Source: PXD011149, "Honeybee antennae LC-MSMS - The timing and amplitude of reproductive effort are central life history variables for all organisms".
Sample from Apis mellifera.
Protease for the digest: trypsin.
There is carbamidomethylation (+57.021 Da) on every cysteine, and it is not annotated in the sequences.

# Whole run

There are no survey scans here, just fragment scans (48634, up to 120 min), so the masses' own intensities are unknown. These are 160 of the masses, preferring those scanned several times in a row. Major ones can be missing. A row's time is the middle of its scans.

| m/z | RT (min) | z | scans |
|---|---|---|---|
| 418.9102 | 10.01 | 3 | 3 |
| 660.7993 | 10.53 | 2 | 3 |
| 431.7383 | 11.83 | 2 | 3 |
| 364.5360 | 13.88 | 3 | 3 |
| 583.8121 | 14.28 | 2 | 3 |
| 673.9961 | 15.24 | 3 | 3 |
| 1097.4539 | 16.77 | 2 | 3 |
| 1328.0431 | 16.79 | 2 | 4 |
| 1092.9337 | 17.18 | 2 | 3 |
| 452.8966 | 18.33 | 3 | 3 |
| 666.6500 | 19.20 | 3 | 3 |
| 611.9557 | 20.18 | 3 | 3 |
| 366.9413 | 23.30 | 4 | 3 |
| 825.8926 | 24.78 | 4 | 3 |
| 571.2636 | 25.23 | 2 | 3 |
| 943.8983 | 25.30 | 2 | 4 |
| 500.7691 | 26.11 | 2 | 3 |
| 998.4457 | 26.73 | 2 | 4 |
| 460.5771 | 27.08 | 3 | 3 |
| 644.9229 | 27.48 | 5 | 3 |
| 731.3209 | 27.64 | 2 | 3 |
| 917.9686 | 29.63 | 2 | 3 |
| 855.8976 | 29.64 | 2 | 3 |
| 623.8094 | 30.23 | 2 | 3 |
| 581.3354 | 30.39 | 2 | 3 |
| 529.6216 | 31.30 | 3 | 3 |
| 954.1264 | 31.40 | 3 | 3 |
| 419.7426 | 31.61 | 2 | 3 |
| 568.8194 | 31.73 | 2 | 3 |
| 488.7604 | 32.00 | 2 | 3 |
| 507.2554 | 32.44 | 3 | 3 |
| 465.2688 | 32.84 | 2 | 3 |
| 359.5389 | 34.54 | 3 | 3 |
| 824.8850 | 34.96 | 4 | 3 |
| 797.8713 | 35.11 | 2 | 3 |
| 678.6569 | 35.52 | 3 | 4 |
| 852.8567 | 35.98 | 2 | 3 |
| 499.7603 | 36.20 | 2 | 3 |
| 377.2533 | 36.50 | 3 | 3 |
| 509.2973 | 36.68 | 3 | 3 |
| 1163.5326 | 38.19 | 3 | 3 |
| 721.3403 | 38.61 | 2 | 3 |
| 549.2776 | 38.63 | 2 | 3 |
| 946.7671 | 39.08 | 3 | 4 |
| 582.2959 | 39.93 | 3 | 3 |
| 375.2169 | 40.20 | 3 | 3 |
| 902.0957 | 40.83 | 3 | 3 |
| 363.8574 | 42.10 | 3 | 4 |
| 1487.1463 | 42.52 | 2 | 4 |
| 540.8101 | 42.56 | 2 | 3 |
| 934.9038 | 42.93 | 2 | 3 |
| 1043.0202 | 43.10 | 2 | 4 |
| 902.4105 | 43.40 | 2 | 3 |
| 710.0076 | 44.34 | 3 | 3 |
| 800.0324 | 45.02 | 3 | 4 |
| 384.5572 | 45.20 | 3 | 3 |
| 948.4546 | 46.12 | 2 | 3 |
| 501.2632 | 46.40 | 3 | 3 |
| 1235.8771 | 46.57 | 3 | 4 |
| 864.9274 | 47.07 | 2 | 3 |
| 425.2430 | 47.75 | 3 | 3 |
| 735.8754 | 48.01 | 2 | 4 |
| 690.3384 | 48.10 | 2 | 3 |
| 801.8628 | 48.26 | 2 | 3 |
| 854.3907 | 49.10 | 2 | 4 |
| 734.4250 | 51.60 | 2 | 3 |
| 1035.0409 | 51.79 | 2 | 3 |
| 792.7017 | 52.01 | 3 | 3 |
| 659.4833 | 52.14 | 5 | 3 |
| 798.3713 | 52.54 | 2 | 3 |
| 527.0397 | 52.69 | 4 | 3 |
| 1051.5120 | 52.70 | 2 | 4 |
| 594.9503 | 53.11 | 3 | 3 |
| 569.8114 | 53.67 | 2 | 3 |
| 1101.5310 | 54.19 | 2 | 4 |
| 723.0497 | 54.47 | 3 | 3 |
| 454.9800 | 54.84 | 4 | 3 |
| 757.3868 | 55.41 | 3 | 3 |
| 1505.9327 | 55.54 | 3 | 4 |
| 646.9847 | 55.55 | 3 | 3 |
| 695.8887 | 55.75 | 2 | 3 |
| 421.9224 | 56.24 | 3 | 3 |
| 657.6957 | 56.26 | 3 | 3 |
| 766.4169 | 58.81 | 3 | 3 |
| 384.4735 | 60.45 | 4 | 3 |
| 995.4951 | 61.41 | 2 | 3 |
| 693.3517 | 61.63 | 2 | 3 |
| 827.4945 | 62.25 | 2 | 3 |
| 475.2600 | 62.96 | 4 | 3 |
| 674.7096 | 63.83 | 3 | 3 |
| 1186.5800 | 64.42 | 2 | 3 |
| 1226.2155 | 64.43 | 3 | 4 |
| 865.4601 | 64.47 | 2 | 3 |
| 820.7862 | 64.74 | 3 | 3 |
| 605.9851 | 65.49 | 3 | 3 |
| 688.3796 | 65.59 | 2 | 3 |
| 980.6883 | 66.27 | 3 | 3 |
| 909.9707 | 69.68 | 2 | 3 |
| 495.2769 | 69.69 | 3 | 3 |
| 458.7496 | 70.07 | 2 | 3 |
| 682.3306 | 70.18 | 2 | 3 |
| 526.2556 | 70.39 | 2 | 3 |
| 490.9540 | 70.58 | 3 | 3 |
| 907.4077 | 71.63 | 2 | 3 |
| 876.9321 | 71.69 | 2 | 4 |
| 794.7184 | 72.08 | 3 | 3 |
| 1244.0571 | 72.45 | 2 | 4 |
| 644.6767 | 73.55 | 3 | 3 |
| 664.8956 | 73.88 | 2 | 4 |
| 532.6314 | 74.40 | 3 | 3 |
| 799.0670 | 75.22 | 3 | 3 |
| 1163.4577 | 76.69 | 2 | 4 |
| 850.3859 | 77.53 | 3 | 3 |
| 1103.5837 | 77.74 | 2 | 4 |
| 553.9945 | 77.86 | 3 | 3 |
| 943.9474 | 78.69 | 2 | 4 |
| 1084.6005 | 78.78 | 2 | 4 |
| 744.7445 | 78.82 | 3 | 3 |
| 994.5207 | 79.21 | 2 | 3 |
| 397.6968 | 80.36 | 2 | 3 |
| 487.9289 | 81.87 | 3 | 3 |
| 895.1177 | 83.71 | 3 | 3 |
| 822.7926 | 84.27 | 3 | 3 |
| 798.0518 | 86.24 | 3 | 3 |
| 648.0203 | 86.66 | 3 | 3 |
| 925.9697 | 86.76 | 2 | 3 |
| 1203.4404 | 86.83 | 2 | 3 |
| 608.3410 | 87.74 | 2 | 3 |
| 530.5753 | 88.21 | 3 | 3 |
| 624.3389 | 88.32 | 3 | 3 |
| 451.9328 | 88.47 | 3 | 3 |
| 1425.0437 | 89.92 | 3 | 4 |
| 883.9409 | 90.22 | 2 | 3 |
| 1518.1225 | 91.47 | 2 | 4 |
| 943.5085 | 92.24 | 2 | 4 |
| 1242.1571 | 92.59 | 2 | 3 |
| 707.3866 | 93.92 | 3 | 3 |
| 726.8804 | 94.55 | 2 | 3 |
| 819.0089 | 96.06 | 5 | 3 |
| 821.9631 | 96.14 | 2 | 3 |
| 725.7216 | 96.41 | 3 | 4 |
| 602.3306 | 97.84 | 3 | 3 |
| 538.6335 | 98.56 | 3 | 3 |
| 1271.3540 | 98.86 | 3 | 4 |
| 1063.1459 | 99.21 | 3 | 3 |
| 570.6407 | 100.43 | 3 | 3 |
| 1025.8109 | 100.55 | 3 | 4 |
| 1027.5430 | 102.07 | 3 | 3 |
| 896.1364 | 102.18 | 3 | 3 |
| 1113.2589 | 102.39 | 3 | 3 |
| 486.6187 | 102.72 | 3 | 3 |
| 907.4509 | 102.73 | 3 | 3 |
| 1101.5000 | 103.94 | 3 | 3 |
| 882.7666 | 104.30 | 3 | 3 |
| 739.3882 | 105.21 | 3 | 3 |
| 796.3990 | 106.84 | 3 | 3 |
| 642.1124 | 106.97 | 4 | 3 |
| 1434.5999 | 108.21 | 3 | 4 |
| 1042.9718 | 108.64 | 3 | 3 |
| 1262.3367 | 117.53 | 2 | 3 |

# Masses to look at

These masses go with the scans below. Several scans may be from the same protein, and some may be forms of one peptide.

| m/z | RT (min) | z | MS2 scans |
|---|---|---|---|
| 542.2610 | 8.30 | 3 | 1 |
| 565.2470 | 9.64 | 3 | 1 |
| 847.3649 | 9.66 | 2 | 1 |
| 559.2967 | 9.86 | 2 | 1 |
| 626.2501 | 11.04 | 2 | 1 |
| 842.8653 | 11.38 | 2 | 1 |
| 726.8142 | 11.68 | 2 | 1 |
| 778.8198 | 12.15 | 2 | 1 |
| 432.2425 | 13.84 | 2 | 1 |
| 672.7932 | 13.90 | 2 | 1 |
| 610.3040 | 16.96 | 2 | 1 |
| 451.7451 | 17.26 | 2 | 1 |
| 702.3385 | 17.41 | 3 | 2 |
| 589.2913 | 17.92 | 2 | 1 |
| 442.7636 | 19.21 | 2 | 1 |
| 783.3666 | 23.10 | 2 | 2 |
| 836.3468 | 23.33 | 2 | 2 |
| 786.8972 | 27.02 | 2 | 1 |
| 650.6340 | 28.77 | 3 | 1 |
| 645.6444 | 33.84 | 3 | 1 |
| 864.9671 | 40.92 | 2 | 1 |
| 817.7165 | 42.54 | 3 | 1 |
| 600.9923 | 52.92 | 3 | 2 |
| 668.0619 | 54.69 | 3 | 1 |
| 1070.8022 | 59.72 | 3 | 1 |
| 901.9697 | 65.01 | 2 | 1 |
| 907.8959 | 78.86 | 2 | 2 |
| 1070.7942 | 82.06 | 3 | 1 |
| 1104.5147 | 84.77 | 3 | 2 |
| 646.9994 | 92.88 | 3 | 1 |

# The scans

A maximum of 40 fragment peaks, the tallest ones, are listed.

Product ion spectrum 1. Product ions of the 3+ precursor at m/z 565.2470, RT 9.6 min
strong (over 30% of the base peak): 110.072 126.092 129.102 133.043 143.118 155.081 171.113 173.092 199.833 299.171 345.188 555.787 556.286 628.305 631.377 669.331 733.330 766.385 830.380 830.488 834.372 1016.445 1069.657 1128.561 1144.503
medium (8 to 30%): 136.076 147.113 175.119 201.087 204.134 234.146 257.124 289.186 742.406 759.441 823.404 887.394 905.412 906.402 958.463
Top candidate: AECTAQQAYDHTNGK
ID confidence: probable
Other contenders: none
From: Malic enzyme (409682, A0A7M7GSY6)
Ion assignments:
* 110.07 = H immonium
* 129.10 = y1-18
* 133.04 = C(cam) immonium
* 136.08 = Y immonium
* 147.11 = y1
* 173.09 = a2
* 201.09 = b2
* 204.13 = y2
* 556.29 = y5
* 834.37 = y7
* 887.39 = y8-18
* 905.41 = y8
* 1016.45 = y9-17
* 1144.50 = y10-17

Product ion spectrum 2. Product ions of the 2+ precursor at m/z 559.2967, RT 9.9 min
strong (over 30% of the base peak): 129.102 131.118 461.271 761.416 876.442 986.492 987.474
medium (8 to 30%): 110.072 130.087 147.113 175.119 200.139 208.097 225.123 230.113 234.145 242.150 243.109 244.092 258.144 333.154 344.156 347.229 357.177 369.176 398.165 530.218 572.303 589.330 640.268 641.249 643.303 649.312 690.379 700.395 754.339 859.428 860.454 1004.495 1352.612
Top candidate: IQDATQNISK
ID confidence: confident
Other contenders: none
From: Bifunctional glutamate/proline--tRNA ligase (LOC725395, A0A7M7SS21)
Ion assignments:
* 129.10 = y1-18
* 130.09 = y1-17
* 147.11 = y1
* 225.12 = b2-17
* 230.11 = int TQ
* 234.15 = y2
* 242.15 = b2
* 243.11 = int QN
* 244.09 = int QD
* 344.16 = int TQN
* 347.23 = y3
* 357.18 = b3
* 461.27 = y4
* 572.30 = y5-17
* 589.33 = y5
* 690.38 = y6
* 754.34 = b7-17
* 761.42 = y7
* 876.44 = y8
* 986.49 = y9-18
* 987.47 = y9-17
* 1004.50 = y9

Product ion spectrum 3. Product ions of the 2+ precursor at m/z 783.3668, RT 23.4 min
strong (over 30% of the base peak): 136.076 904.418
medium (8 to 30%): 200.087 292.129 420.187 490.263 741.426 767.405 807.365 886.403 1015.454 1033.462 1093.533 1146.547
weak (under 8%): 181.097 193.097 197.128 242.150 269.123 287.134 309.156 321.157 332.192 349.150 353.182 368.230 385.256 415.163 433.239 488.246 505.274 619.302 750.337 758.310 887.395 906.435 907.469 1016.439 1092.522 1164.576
Top candidate: AGYQLEPGMEGTNAK
ID confidence: confident
Other contenders: none
From: Fibrillin-2 (LOC724421, A0A7M7MVC3)
Ion assignments:
* 136.08 = Y immonium
* 242.15 = int QL
* 269.12 = int TNA-18
* 287.13 = int TNA
* 292.13 = b3
* 332.19 = y3
* 349.15 = int GYQ
* 415.16 = int EPGM
* 420.19 = b4
* 433.24 = y4
* 490.26 = y5
* 619.30 = y6
* 750.34 = y7
* 807.37 = y8
* 886.40 = y9-18
* 887.40 = y9-17
* 904.42 = y9
* 1015.45 = y10-18
* 1016.44 = y10-17
* 1033.46 = y10
* 1146.55 = y11

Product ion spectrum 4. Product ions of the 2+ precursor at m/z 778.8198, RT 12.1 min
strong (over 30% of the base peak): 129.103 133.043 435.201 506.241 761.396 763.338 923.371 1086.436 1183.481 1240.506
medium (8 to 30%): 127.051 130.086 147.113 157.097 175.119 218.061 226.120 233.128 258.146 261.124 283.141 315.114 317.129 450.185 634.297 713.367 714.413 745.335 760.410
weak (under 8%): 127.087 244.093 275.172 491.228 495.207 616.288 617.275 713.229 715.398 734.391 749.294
Top candidate: GVCGPYCEQACQK
ID confidence: confident
Other contenders: none
From: Fibrillin-2 (LOC724421, A0A7M7MVC3)
Ion assignments:
* 129.10 = a2
* 130.09 = y1-17
* 133.04 = C(cam) immonium
* 147.11 = y1
* 157.10 = b2
* 218.06 = int CG
* 233.13 = int PY-28
* 258.15 = y2-17
* 261.12 = int PY
* 275.17 = y2
* 315.11 = int CGP
* 317.13 = b3
* 435.20 = y3
* 506.24 = y4
* 617.28 = y5-17
* 634.30 = y5
* 745.34 = y6-18
* 749.29 = int PYCEQA
* 763.34 = y6
* 923.37 = y7
* 1086.44 = y8
* 1183.48 = y9
* 1240.51 = y10

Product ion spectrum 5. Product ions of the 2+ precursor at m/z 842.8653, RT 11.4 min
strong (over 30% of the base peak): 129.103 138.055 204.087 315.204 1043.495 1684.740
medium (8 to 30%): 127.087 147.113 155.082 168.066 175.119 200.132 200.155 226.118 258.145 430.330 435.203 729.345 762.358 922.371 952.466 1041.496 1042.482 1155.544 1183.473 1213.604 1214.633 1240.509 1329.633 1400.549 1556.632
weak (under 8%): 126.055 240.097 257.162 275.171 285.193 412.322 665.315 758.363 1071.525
Relative to scan 4, the neutral mass is about 128.09 Da heavier. Recurring here: scan 4's y1, y2, y3 and y10. Moved by the same mass: scan 4's b2 to 285.19 (b3 here).
Top candidate: KGVCGPYCEQACQK
ID confidence: confident
Other contenders: none
From: Fibrillin-2 (LOC724421, A0A7M7MVC3)
Ion assignments:
* 129.10 = y1-18
* 147.11 = y1
* 257.16 = y2-18
* 258.15 = y2-17
* 275.17 = y2
* 285.19 = b3
* 435.20 = y3
* 762.36 = b7
* 1240.51 = y10
* 1400.55 = y11
* 1556.63 = y13

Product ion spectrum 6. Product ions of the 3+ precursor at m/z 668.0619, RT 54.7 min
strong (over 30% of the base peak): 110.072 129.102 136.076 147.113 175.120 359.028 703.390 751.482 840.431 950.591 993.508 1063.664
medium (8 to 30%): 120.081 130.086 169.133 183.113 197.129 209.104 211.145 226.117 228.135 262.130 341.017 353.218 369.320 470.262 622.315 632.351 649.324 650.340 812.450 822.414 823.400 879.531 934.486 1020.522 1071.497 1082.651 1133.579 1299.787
Top candidate: none found

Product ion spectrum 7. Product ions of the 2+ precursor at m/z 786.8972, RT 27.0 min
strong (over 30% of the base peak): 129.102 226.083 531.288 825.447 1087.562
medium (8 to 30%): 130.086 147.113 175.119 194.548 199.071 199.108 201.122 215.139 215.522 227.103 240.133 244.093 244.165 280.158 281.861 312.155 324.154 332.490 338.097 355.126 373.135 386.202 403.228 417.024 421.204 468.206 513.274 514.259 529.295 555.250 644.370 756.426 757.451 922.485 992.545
Top candidate: ENELSENIIQQQK
ID confidence: confident
Other contenders: none
From: Bifunctional glutamate/proline--tRNA ligase (LOC725395, A0A7M7SS21)
Ion assignments:
* 129.10 = y1-18
* 130.09 = y1-17
* 147.11 = y1
* 201.12 = int LS
* 226.08 = b2-18
* 244.09 = b2
* 355.13 = b3-18
* 373.14 = b3
* 386.20 = y3-17
* 403.23 = y3
* 468.21 = b4-18
* 513.27 = y4-18
* 514.26 = y4-17
* 531.29 = y4
* 644.37 = y5
* 757.45 = y6
* 1087.56 = y9

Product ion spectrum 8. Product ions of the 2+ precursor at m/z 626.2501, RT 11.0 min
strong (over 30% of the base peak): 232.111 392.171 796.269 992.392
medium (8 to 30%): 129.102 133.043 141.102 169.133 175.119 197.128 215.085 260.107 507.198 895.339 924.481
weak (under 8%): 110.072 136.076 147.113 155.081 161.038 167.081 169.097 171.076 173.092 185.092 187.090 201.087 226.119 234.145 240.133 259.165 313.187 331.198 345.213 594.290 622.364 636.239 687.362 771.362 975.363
Top candidate: CVPVCEN(+0.98)GCR
ID confidence: confident
Other contenders: none
From: Fibrillin-2 (LOC724421, A0A7M7MVC3)
Ion assignments:
* 133.04 = a1
* 169.13 = int VP-28
* 175.12 = y1
* 197.13 = int VP
* 232.11 = a2
* 260.11 = b2
* 392.17 = y3
* 507.20 = y4
* 636.24 = y5
* 796.27 = y6
* 895.34 = y7
* 975.36 = y8-17
* 992.39 = y8

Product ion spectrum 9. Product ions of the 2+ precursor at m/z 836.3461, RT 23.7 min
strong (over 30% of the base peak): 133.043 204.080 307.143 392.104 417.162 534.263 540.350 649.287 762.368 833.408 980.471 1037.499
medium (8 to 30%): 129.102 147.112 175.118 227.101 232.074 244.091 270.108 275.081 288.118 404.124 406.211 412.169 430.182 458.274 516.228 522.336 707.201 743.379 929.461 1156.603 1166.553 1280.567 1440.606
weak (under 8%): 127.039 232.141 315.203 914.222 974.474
Top candidate: CACNEGFALDSNTGR
ID confidence: confident
Other contenders: none
From: Fibrillin-2 (LOC724421, A0A7M7MVC3)
Ion assignments:
* 133.04 = a1
* 175.12 = y1
* 204.08 = a2
* 232.07 = b2
* 232.14 = y2
* 244.09 = int NE
* 275.08 = int CN
* 392.10 = b3
* 404.12 = int CNE
* 534.26 = y5
* 649.29 = y6
* 762.37 = y7
* 833.41 = y8
* 980.47 = y9
* 1037.50 = y10
* 1166.55 = y11
* 1280.57 = y12
* 1440.61 = y13

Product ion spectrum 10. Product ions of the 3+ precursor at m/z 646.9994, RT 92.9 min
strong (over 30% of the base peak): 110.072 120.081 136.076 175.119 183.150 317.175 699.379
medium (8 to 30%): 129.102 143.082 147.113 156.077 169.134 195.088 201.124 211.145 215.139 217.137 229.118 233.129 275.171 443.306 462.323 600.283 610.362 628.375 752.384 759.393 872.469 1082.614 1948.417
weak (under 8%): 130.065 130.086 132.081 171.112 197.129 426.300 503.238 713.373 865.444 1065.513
Top candidate: GHIYEILNNWPEQAVR
ID confidence: probable
Other contenders: none
From: Malic enzyme (409682, A0A7M7GSY6)
Ion assignments:
* 110.07 = H immonium
* 136.08 = Y immonium
* 175.12 = y1
* 195.09 = b2
* 600.28 = b5
* 699.38 = y6
* 713.37 = b6

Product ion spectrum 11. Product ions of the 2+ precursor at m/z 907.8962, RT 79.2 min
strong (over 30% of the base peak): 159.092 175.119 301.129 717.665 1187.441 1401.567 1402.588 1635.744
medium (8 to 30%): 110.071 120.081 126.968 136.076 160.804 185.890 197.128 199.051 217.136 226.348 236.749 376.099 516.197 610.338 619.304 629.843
Top candidate: GGWITILDCCDGYER
ID confidence: probable
Other contenders: none
From: Fibrillin-2 (LOC724421, A0A7M7MVC3)
Ion assignments:
* 136.08 = Y immonium
* 159.09 = W immonium
* 175.12 = y1
* 301.13 = b3
* 610.34 = b6-18
* 1187.44 = y9
* 1401.57 = y11

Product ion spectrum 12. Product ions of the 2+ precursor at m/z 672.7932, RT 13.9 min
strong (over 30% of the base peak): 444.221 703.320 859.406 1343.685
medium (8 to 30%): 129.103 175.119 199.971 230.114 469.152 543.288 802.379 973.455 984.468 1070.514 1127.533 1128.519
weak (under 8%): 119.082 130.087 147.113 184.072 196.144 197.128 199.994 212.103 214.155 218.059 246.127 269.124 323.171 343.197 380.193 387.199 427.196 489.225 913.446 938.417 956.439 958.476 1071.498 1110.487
Top candidate: GCGPNGVCVGPDR
ID confidence: confident
Other contenders: none
From: Fibrillin-2 (LOC724421, A0A7M7MVC3)
Ion assignments:
* 175.12 = y1
* 212.10 = int PN
* 218.06 = b2
* 269.12 = int GPN
* 387.20 = y3
* 427.20 = y4-17
* 444.22 = y4
* 469.15 = b5-17
* 543.29 = y5
* 703.32 = y6
* 802.38 = y7
* 859.41 = y8
* 956.44 = y9-17
* 973.46 = y9
* 1070.51 = y10
* 1110.49 = y11-17
* 1127.53 = y11

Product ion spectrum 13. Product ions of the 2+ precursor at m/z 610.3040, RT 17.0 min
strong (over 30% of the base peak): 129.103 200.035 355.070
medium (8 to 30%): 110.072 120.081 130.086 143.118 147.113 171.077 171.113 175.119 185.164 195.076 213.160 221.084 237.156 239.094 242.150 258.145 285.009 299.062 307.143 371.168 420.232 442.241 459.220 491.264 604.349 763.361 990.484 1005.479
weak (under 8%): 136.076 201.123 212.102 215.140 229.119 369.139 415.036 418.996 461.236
Top candidate: TQEEQLALCK
ID confidence: confident
Other contenders: none
From: Malic enzyme (409682, A0A7M7GSY6)
Ion assignments:
* 129.10 = y1-18
* 130.09 = y1-17
* 147.11 = y1
* 212.10 = b2-18
* 307.14 = y2
* 420.23 = y3
* 491.26 = y4
* 604.35 = y5
* 990.48 = y8

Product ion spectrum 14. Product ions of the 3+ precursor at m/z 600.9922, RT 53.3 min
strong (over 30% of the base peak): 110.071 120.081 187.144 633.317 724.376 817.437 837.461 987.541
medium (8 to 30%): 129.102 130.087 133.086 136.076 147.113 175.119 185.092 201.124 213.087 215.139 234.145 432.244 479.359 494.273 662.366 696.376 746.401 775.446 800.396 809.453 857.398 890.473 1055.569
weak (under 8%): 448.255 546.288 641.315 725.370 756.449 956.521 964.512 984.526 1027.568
Top candidate: NNERPLIFALSNPTSK
ID confidence: confident
Other contenders: none
From: Malic enzyme (409682, A0A7M7GSY6)
Ion assignments:
* 120.08 = F immonium
* 129.10 = y1-18
* 130.09 = y1-17
* 147.11 = y1
* 201.12 = int LS
* 234.15 = y2
* 432.24 = y4
* 546.29 = y5
* 633.32 = y6
* 696.38 = a6
* 724.38 = b6
* 725.37 = b13-17^2
* 746.40 = y7
* 817.44 = y8
* 837.46 = b7
* 964.51 = y9
* 984.53 = b8
* 1027.57 = a9
* 1055.57 = b9

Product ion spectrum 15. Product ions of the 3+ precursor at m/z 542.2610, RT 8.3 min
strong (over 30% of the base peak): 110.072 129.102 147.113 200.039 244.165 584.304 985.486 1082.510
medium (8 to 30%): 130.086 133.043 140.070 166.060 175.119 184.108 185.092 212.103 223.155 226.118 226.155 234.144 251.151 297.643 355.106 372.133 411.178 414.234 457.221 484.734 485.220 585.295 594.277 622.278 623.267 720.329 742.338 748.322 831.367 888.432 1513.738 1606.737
Top candidate: QTCIHPNCQNKPK
ID confidence: probable
Other contenders: none
From: Bifunctional glutamate/proline--tRNA ligase (LOC725395, A0A7M7SS21)
Ion assignments:
* 110.07 = H immonium
* 129.10 = y1-18
* 130.09 = y1-17
* 133.04 = C(cam) immonium
* 147.11 = y1
* 212.10 = b2-18
* 223.16 = int IH-28
* 226.16 = y2-18
* 244.17 = y2
* 251.15 = int IH
* 372.13 = b3-18
* 411.18 = int CIH
* 484.73 = y8-17^2
* 485.22 = b4-18
* 622.28 = b5-18
* 623.27 = b5-17
* 888.43 = y7
* 985.49 = y8

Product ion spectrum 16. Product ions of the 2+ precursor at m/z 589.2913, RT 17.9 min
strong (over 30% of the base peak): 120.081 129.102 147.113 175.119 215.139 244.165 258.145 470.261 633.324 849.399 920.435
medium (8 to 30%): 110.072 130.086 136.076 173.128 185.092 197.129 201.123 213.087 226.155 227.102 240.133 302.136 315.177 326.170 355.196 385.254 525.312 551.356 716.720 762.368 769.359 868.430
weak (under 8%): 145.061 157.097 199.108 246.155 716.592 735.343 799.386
Top candidate: SGLASEYPEPK
ID confidence: confident
Other contenders: none
From: Malic enzyme (409682, A0A7M7GSY6)
Ion assignments:
* 129.10 = y1-18
* 130.09 = y1-17
* 136.08 = Y immonium
* 145.06 = b2
* 147.11 = y1
* 199.11 = int PE-28
* 226.16 = y2-18
* 227.10 = int PE
* 240.13 = b3-18
* 244.17 = y2
* 258.15 = b3
* 355.20 = y3-18
* 470.26 = y4
* 633.32 = y5
* 762.37 = y6
* 849.40 = y7
* 920.44 = y8

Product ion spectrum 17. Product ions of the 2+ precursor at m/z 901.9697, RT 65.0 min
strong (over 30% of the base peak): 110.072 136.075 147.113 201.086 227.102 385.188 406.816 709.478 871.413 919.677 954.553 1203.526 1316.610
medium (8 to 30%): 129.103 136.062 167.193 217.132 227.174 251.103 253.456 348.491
Top candidate: unassigned

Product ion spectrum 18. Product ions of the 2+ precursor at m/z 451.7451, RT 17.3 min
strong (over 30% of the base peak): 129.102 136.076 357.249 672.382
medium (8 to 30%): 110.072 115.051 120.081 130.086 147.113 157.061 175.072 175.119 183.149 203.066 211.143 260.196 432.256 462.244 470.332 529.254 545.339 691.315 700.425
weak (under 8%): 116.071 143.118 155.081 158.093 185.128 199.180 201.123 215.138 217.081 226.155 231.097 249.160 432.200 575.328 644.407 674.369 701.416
Top candidate: SDTELPLK
ID confidence: confident
Other contenders: none
From: Bifunctional glutamate/proline--tRNA ligase (LOC725395, A0A7M7SS21)
Ion assignments:
* 129.10 = y1-18
* 130.09 = y1-17
* 147.11 = y1
* 175.07 = a2
* 203.07 = b2
* 260.20 = y2
* 357.25 = y3
* 470.33 = y4
* 700.43 = y6

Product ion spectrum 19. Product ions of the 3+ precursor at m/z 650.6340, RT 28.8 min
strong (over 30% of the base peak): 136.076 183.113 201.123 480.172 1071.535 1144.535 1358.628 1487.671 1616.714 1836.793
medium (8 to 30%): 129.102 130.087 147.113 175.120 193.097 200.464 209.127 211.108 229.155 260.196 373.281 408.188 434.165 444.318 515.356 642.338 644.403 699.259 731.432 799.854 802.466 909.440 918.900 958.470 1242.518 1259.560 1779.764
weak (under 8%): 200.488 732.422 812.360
Top candidate: LGYEEVDGECRPICPR
ID confidence: confident
Other contenders: none
From: Fibrillin-2 (LOC724421, A0A7M7MVC3)
Ion assignments:
* 136.08 = Y immonium
* 175.12 = y1
* 642.34 = y5
* 799.85 = y13-18^2
* 918.90 = y15^2
* 958.47 = y7
* 1144.54 = y9
* 1259.56 = y10
* 1358.63 = y11
* 1487.67 = y12
* 1616.71 = y13
* 1779.76 = y14
* 1836.79 = y15

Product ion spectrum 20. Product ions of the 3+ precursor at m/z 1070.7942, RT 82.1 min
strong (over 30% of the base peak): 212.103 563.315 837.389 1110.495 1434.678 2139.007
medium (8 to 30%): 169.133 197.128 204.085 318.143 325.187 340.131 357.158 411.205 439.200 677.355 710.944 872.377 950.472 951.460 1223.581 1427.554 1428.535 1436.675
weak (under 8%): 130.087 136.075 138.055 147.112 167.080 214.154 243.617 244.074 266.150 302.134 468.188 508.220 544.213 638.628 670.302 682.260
Top candidate: CVPVCFGGCHNGVCTAPNLCICNPGYVK
ID confidence: probable
Other contenders: none
From: Fibrillin-2 (LOC724421, A0A7M7MVC3)
Ion assignments:
* 130.09 = y1-17
* 136.08 = Y immonium
* 147.11 = y1
* 169.13 = int VP-28
* 197.13 = int VP
* 212.10 = int PN
* 318.14 = int PGY
* 325.19 = int PNL
* 357.16 = b3
* 563.32 = y5
* 677.36 = y6
* 837.39 = y7
* 950.47 = y8
* 1110.50 = y9
* 1223.58 = y10
* 1427.55 = b13-17
* 1434.68 = y12

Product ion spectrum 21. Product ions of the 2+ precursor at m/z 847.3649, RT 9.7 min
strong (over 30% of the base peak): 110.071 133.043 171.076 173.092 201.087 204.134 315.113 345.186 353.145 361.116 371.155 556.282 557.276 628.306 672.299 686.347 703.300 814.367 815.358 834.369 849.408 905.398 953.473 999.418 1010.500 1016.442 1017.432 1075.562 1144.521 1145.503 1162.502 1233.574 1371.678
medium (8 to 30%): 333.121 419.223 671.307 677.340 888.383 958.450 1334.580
Same neutral mass as scan 1, in a different charge state and at about the same time. Recurring here: scan 1's b2, y2, y5, y7 and y8.
Top candidate: AECTAQQAYDHTNGK
ID confidence: confident
Other contenders: none
From: Malic enzyme (409682, A0A7M7GSY6)
Ion assignments:
* 110.07 = H immonium
* 133.04 = C(cam) immonium
* 173.09 = a2
* 201.09 = b2
* 204.13 = y2
* 333.12 = a3
* 361.12 = b3
* 419.22 = y4
* 556.28 = y5
* 671.31 = y6
* 834.37 = y7
* 888.38 = y8-17
* 905.40 = y8
* 1016.44 = y9-17

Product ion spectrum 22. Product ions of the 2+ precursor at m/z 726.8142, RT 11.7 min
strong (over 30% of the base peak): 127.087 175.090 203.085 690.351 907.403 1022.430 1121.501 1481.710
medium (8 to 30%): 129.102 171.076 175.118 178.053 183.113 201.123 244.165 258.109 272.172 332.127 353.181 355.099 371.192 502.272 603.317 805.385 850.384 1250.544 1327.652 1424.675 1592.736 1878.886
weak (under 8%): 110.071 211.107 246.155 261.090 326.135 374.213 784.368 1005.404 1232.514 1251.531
Top candidate: AMEVDGCSTQQAR
ID confidence: confident
Other contenders: none
From: Malic enzyme (409682, A0A7M7GSY6)
Ion assignments:
* 175.09 = a2
* 175.12 = y1
* 203.09 = b2
* 246.16 = y2
* 261.09 = int ME
* 332.13 = b3
* 374.21 = y3
* 502.27 = y4
* 603.32 = y5
* 690.35 = y6
* 850.38 = y7
* 907.40 = y8
* 1005.40 = y9-17
* 1022.43 = y9
* 1121.50 = y10
* 1232.51 = y11-18
* 1250.54 = y11

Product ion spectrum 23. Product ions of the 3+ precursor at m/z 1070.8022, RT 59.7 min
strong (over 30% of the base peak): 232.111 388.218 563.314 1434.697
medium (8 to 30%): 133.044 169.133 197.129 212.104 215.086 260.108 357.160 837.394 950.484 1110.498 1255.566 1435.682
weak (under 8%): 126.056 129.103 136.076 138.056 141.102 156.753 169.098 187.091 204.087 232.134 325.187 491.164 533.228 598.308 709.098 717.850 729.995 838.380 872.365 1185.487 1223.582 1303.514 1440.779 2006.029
Same precursor as scan 20, but 22 min earlier. Shared peaks include scan 20's b3, y5, y7, y8, y9, y10 and y12.
Top candidate: CVPVCFGGCHNGVCTAPNLCICNPGYVK
ID confidence: probable
Other contenders: none
From: Fibrillin-2 (LOC724421, A0A7M7MVC3)
Ion assignments:
* 129.10 = y1-18
* 133.04 = a1
* 136.08 = Y immonium
* 141.10 = int AP-28
* 169.10 = int AP
* 169.13 = int VP-28
* 197.13 = int VP
* 212.10 = int PN
* 232.11 = a2
* 260.11 = b2
* 325.19 = int PNL
* 357.16 = b3
* 563.31 = y5
* 598.31 = int PNLCI
* 717.85 = y12^2
* 837.39 = y7
* 950.48 = y8
* 1110.50 = y9
* 1223.58 = y10
* 1434.70 = y12

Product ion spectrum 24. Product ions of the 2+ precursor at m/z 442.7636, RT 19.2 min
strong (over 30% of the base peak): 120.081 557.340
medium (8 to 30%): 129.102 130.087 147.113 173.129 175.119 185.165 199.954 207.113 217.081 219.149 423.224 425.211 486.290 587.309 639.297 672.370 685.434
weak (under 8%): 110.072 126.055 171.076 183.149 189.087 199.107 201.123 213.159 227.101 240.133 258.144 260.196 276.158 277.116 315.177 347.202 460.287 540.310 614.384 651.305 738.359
Top candidate: VIDPIATR
ID confidence: confident
Other contenders: none
From: Bifunctional glutamate/proline--tRNA ligase (LOC725395, A0A7M7SS21)
Ion assignments:
* 175.12 = y1
* 185.17 = a2
* 213.16 = b2
* 347.20 = y3
* 460.29 = y4
* 540.31 = y5-17
* 557.34 = y5
* 672.37 = y6

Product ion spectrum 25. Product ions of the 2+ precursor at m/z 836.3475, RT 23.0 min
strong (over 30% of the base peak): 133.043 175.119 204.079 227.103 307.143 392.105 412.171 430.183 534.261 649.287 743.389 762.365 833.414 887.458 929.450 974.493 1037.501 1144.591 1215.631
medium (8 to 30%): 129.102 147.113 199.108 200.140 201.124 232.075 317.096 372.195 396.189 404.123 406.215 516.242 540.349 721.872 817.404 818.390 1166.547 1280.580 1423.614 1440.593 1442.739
Same precursor as scan 9. The peaks in common include scan 9's y5, y6, y7, y8, y10, y11, y12 and y13.
Top candidate: CACNEGFALDSNTGR
ID confidence: confident
Other contenders: none
From: Fibrillin-2 (LOC724421, A0A7M7MVC3)
Ion assignments:
* 133.04 = a1
* 175.12 = y1
* 204.08 = a2
* 232.08 = b2
* 392.11 = b3
* 404.12 = int CNE
* 534.26 = y5
* 649.29 = y6
* 762.37 = y7
* 833.41 = y8
* 1037.50 = y10
* 1166.55 = y11
* 1280.58 = y12
* 1423.61 = y13-17
* 1440.59 = y13

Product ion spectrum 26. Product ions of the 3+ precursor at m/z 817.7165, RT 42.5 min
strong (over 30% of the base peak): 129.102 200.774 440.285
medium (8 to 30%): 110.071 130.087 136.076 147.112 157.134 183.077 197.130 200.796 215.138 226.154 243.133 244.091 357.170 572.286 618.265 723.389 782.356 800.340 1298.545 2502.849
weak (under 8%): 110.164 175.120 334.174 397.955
Top candidate: no confident match

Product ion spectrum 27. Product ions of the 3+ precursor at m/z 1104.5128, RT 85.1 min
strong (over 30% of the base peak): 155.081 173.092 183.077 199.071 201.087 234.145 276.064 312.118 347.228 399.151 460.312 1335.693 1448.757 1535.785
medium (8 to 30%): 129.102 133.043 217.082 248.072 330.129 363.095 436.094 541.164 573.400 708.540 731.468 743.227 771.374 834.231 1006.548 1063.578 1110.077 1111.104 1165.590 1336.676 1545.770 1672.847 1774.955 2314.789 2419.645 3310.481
Top candidate: no peptide assigned

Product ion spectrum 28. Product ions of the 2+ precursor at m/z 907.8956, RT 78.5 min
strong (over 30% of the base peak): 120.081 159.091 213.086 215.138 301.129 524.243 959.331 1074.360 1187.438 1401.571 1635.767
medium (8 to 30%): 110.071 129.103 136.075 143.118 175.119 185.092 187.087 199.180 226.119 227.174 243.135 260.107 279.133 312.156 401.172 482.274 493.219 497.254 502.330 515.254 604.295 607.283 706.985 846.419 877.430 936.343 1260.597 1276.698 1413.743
Same precursor as scan 11. Shared peaks include scan 11's b3, y1, y9 and y11.
Top candidate: GGWITILDCCDGYER
ID confidence: confident
Other contenders: none
From: Fibrillin-2 (LOC724421, A0A7M7MVC3)
Ion assignments:
* 136.08 = Y immonium
* 159.09 = W immonium
* 175.12 = y1
* 199.18 = int IL-28
* 215.14 = int IT
* 227.17 = int IL
* 301.13 = b3
* 497.25 = b5-18
* 515.25 = b5
* 524.24 = y4
* 959.33 = y7
* 1074.36 = y8
* 1187.44 = y9
* 1401.57 = y11

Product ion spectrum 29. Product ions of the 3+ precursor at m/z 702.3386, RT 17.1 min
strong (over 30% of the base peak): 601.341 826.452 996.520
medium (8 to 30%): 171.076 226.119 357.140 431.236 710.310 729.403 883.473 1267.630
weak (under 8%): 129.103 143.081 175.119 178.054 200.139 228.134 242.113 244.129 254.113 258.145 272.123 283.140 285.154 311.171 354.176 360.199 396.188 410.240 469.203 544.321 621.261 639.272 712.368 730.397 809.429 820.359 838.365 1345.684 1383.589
Top candidate: no reliable match

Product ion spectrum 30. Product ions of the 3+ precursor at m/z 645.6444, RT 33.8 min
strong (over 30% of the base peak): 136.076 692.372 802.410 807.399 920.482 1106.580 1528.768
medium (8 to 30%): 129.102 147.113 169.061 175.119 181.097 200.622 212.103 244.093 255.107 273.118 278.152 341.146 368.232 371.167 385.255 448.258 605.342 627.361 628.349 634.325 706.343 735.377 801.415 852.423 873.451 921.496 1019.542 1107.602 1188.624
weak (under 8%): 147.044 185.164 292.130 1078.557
Top candidate: YQDPNEPDKITADGIMK
ID confidence: confident
Other contenders: none
From: Defective in cullin neddylation protein (550726, A0A7M7R7B7)
Ion assignments:
* 129.10 = y1-18
* 136.08 = Y immonium
* 147.11 = y1
* 244.09 = int ADG
* 278.15 = y2
* 292.13 = b2
* 341.15 = int QDP
* 448.26 = y4
* 634.33 = y6
* 735.38 = y7
* 1188.62 = y11
* 1528.77 = y14
Further peaks fit a co-eluting peptide: GQSVLDSGYPIR [z=2] - y1 175.12, b3 273.12, y3 385.26, y5 605.34, y6 692.37, y7 807.40, y8 920.48, y10 1106.58

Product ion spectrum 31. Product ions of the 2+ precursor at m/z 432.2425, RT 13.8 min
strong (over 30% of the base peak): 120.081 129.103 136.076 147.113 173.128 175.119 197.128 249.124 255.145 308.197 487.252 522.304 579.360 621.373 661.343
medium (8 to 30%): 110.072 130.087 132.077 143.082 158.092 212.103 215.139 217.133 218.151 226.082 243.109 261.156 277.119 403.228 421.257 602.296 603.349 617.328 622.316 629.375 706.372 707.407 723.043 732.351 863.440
Top candidate: NQVTFVR
ID confidence: likely
Other contenders: none
From: Bifunctional glutamate/proline--tRNA ligase (LOC725395, A0A7M7SS21), if the peptide is right
Ion assignments:
* 120.08 = F immonium
* 158.09 = y1-17
* 175.12 = y1
* 226.08 = b2-17
* 243.11 = b2
* 421.26 = y3
* 522.30 = y4
* 621.37 = y5

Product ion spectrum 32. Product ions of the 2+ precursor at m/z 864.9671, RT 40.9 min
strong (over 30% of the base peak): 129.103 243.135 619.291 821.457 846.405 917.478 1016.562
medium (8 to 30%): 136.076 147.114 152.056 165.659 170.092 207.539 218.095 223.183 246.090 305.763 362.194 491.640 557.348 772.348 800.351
Top candidate: IEEIDLVTPVKDETK
ID confidence: probable
Other contenders: none
From: Tudor and KH domain-containing protein homolog (551474, A0A7M7IIE4)
Ion assignments:
* 129.10 = y1-18
* 147.11 = y1
* 243.14 = b2
* 917.48 = y8
* 1016.56 = y9

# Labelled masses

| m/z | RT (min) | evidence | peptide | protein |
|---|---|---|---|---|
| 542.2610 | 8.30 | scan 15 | QTCIHPNCQNKPK | Bifunctional glutamate/proline--tRNA ligase (A0A7M7SS21) |
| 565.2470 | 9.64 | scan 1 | AECTAQQAYDHTNGK | Malic enzyme (A0A7M7GSY6) |
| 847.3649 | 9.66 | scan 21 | AECTAQQAYDHTNGK | Malic enzyme (A0A7M7GSY6) |
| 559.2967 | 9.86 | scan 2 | IQDATQNISK | Bifunctional glutamate/proline--tRNA ligase (A0A7M7SS21) |
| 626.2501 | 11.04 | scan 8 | CVPVCEN(+0.98)GCR | Fibrillin-2 (A0A7M7MVC3) |
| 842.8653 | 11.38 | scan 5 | KGVCGPYCEQACQK | Fibrillin-2 (A0A7M7MVC3) |
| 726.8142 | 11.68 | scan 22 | AMEVDGCSTQQAR | Malic enzyme (A0A7M7GSY6) |
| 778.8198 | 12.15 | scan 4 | GVCGPYCEQACQK | Fibrillin-2 (A0A7M7MVC3) |
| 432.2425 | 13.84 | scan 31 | NQVTFVR (uncertain) | Bifunctional glutamate/proline--tRNA ligase (A0A7M7SS21), if the peptide is right |
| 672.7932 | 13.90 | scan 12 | GCGPNGVCVGPDR | Fibrillin-2 (A0A7M7MVC3) |
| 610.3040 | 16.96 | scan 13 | TQEEQLALCK | Malic enzyme (A0A7M7GSY6) |
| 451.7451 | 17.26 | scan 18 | SDTELPLK | Bifunctional glutamate/proline--tRNA ligase (A0A7M7SS21) |
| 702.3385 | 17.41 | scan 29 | unlabelled | - |
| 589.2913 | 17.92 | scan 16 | SGLASEYPEPK | Malic enzyme (A0A7M7GSY6) |
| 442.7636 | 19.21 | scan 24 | VIDPIATR | Bifunctional glutamate/proline--tRNA ligase (A0A7M7SS21) |
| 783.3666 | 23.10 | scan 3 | AGYQLEPGMEGTNAK | Fibrillin-2 (A0A7M7MVC3) |
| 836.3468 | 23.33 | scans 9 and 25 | CACNEGFALDSNTGR | Fibrillin-2 (A0A7M7MVC3) |
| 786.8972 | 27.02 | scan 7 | ENELSENIIQQQK | Bifunctional glutamate/proline--tRNA ligase (A0A7M7SS21) |
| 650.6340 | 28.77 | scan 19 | LGYEEVDGECRPICPR | Fibrillin-2 (A0A7M7MVC3) |
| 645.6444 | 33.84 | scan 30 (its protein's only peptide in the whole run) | YQDPNEPDKITADGIMK | Defective in cullin neddylation protein (A0A7M7R7B7) (rests on one peptide) |
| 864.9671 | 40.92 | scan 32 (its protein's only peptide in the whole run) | IEEIDLVTPVKDETK | Tudor and KH domain-containing protein homolog (A0A7M7IIE4) (rests on one peptide) |
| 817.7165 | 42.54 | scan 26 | unlabelled | - |
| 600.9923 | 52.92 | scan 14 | NNERPLIFALSNPTSK | Malic enzyme (A0A7M7GSY6) |
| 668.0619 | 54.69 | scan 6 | unlabelled | - |
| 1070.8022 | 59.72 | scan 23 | CVPVCFGGCHNGVCTAPNLCICNPGYVK | Fibrillin-2 (A0A7M7MVC3) |
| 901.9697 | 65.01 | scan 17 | unlabelled | - |
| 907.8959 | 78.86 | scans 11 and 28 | GGWITILDCCDGYER | Fibrillin-2 (A0A7M7MVC3) |
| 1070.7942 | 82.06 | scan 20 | CVPVCFGGCHNGVCTAPNLCICNPGYVK | Fibrillin-2 (A0A7M7MVC3) |
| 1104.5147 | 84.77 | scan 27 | unlabelled | - |
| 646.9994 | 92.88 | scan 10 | GHIYEILNNWPEQAVR | Malic enzyme (A0A7M7GSY6) |

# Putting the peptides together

- Scans 1, 10, 13, 14, 16, 21 and 22: 6 peptides of Malic enzyme (409682, A0A7M7GSY6). These scans cover residues 89-98, 170-185, 355-367, 438-468 and 565-575 of its 625 residues.
- Scans 2, 7, 15, 18 and 24: 5 peptides of Bifunctional glutamate/proline--tRNA ligase (LOC725395, A0A7M7SS21). These scans cover residues 517-524, 776-788, 824-833, 1188-1195 and 1546-1558 of its 1567 residues. Scan 31 may belong here too.
- Scans 3, 4, 5, 8, 9, 11, 12, 19, 20, 23, 25 and 28: 9 peptides of Fibrillin-2 (LOC724421, A0A7M7MVC3). These scans cover residues 82-96, 132-145, 159-174, 191-215, 546-573 and 616-643 of its 2597 residues.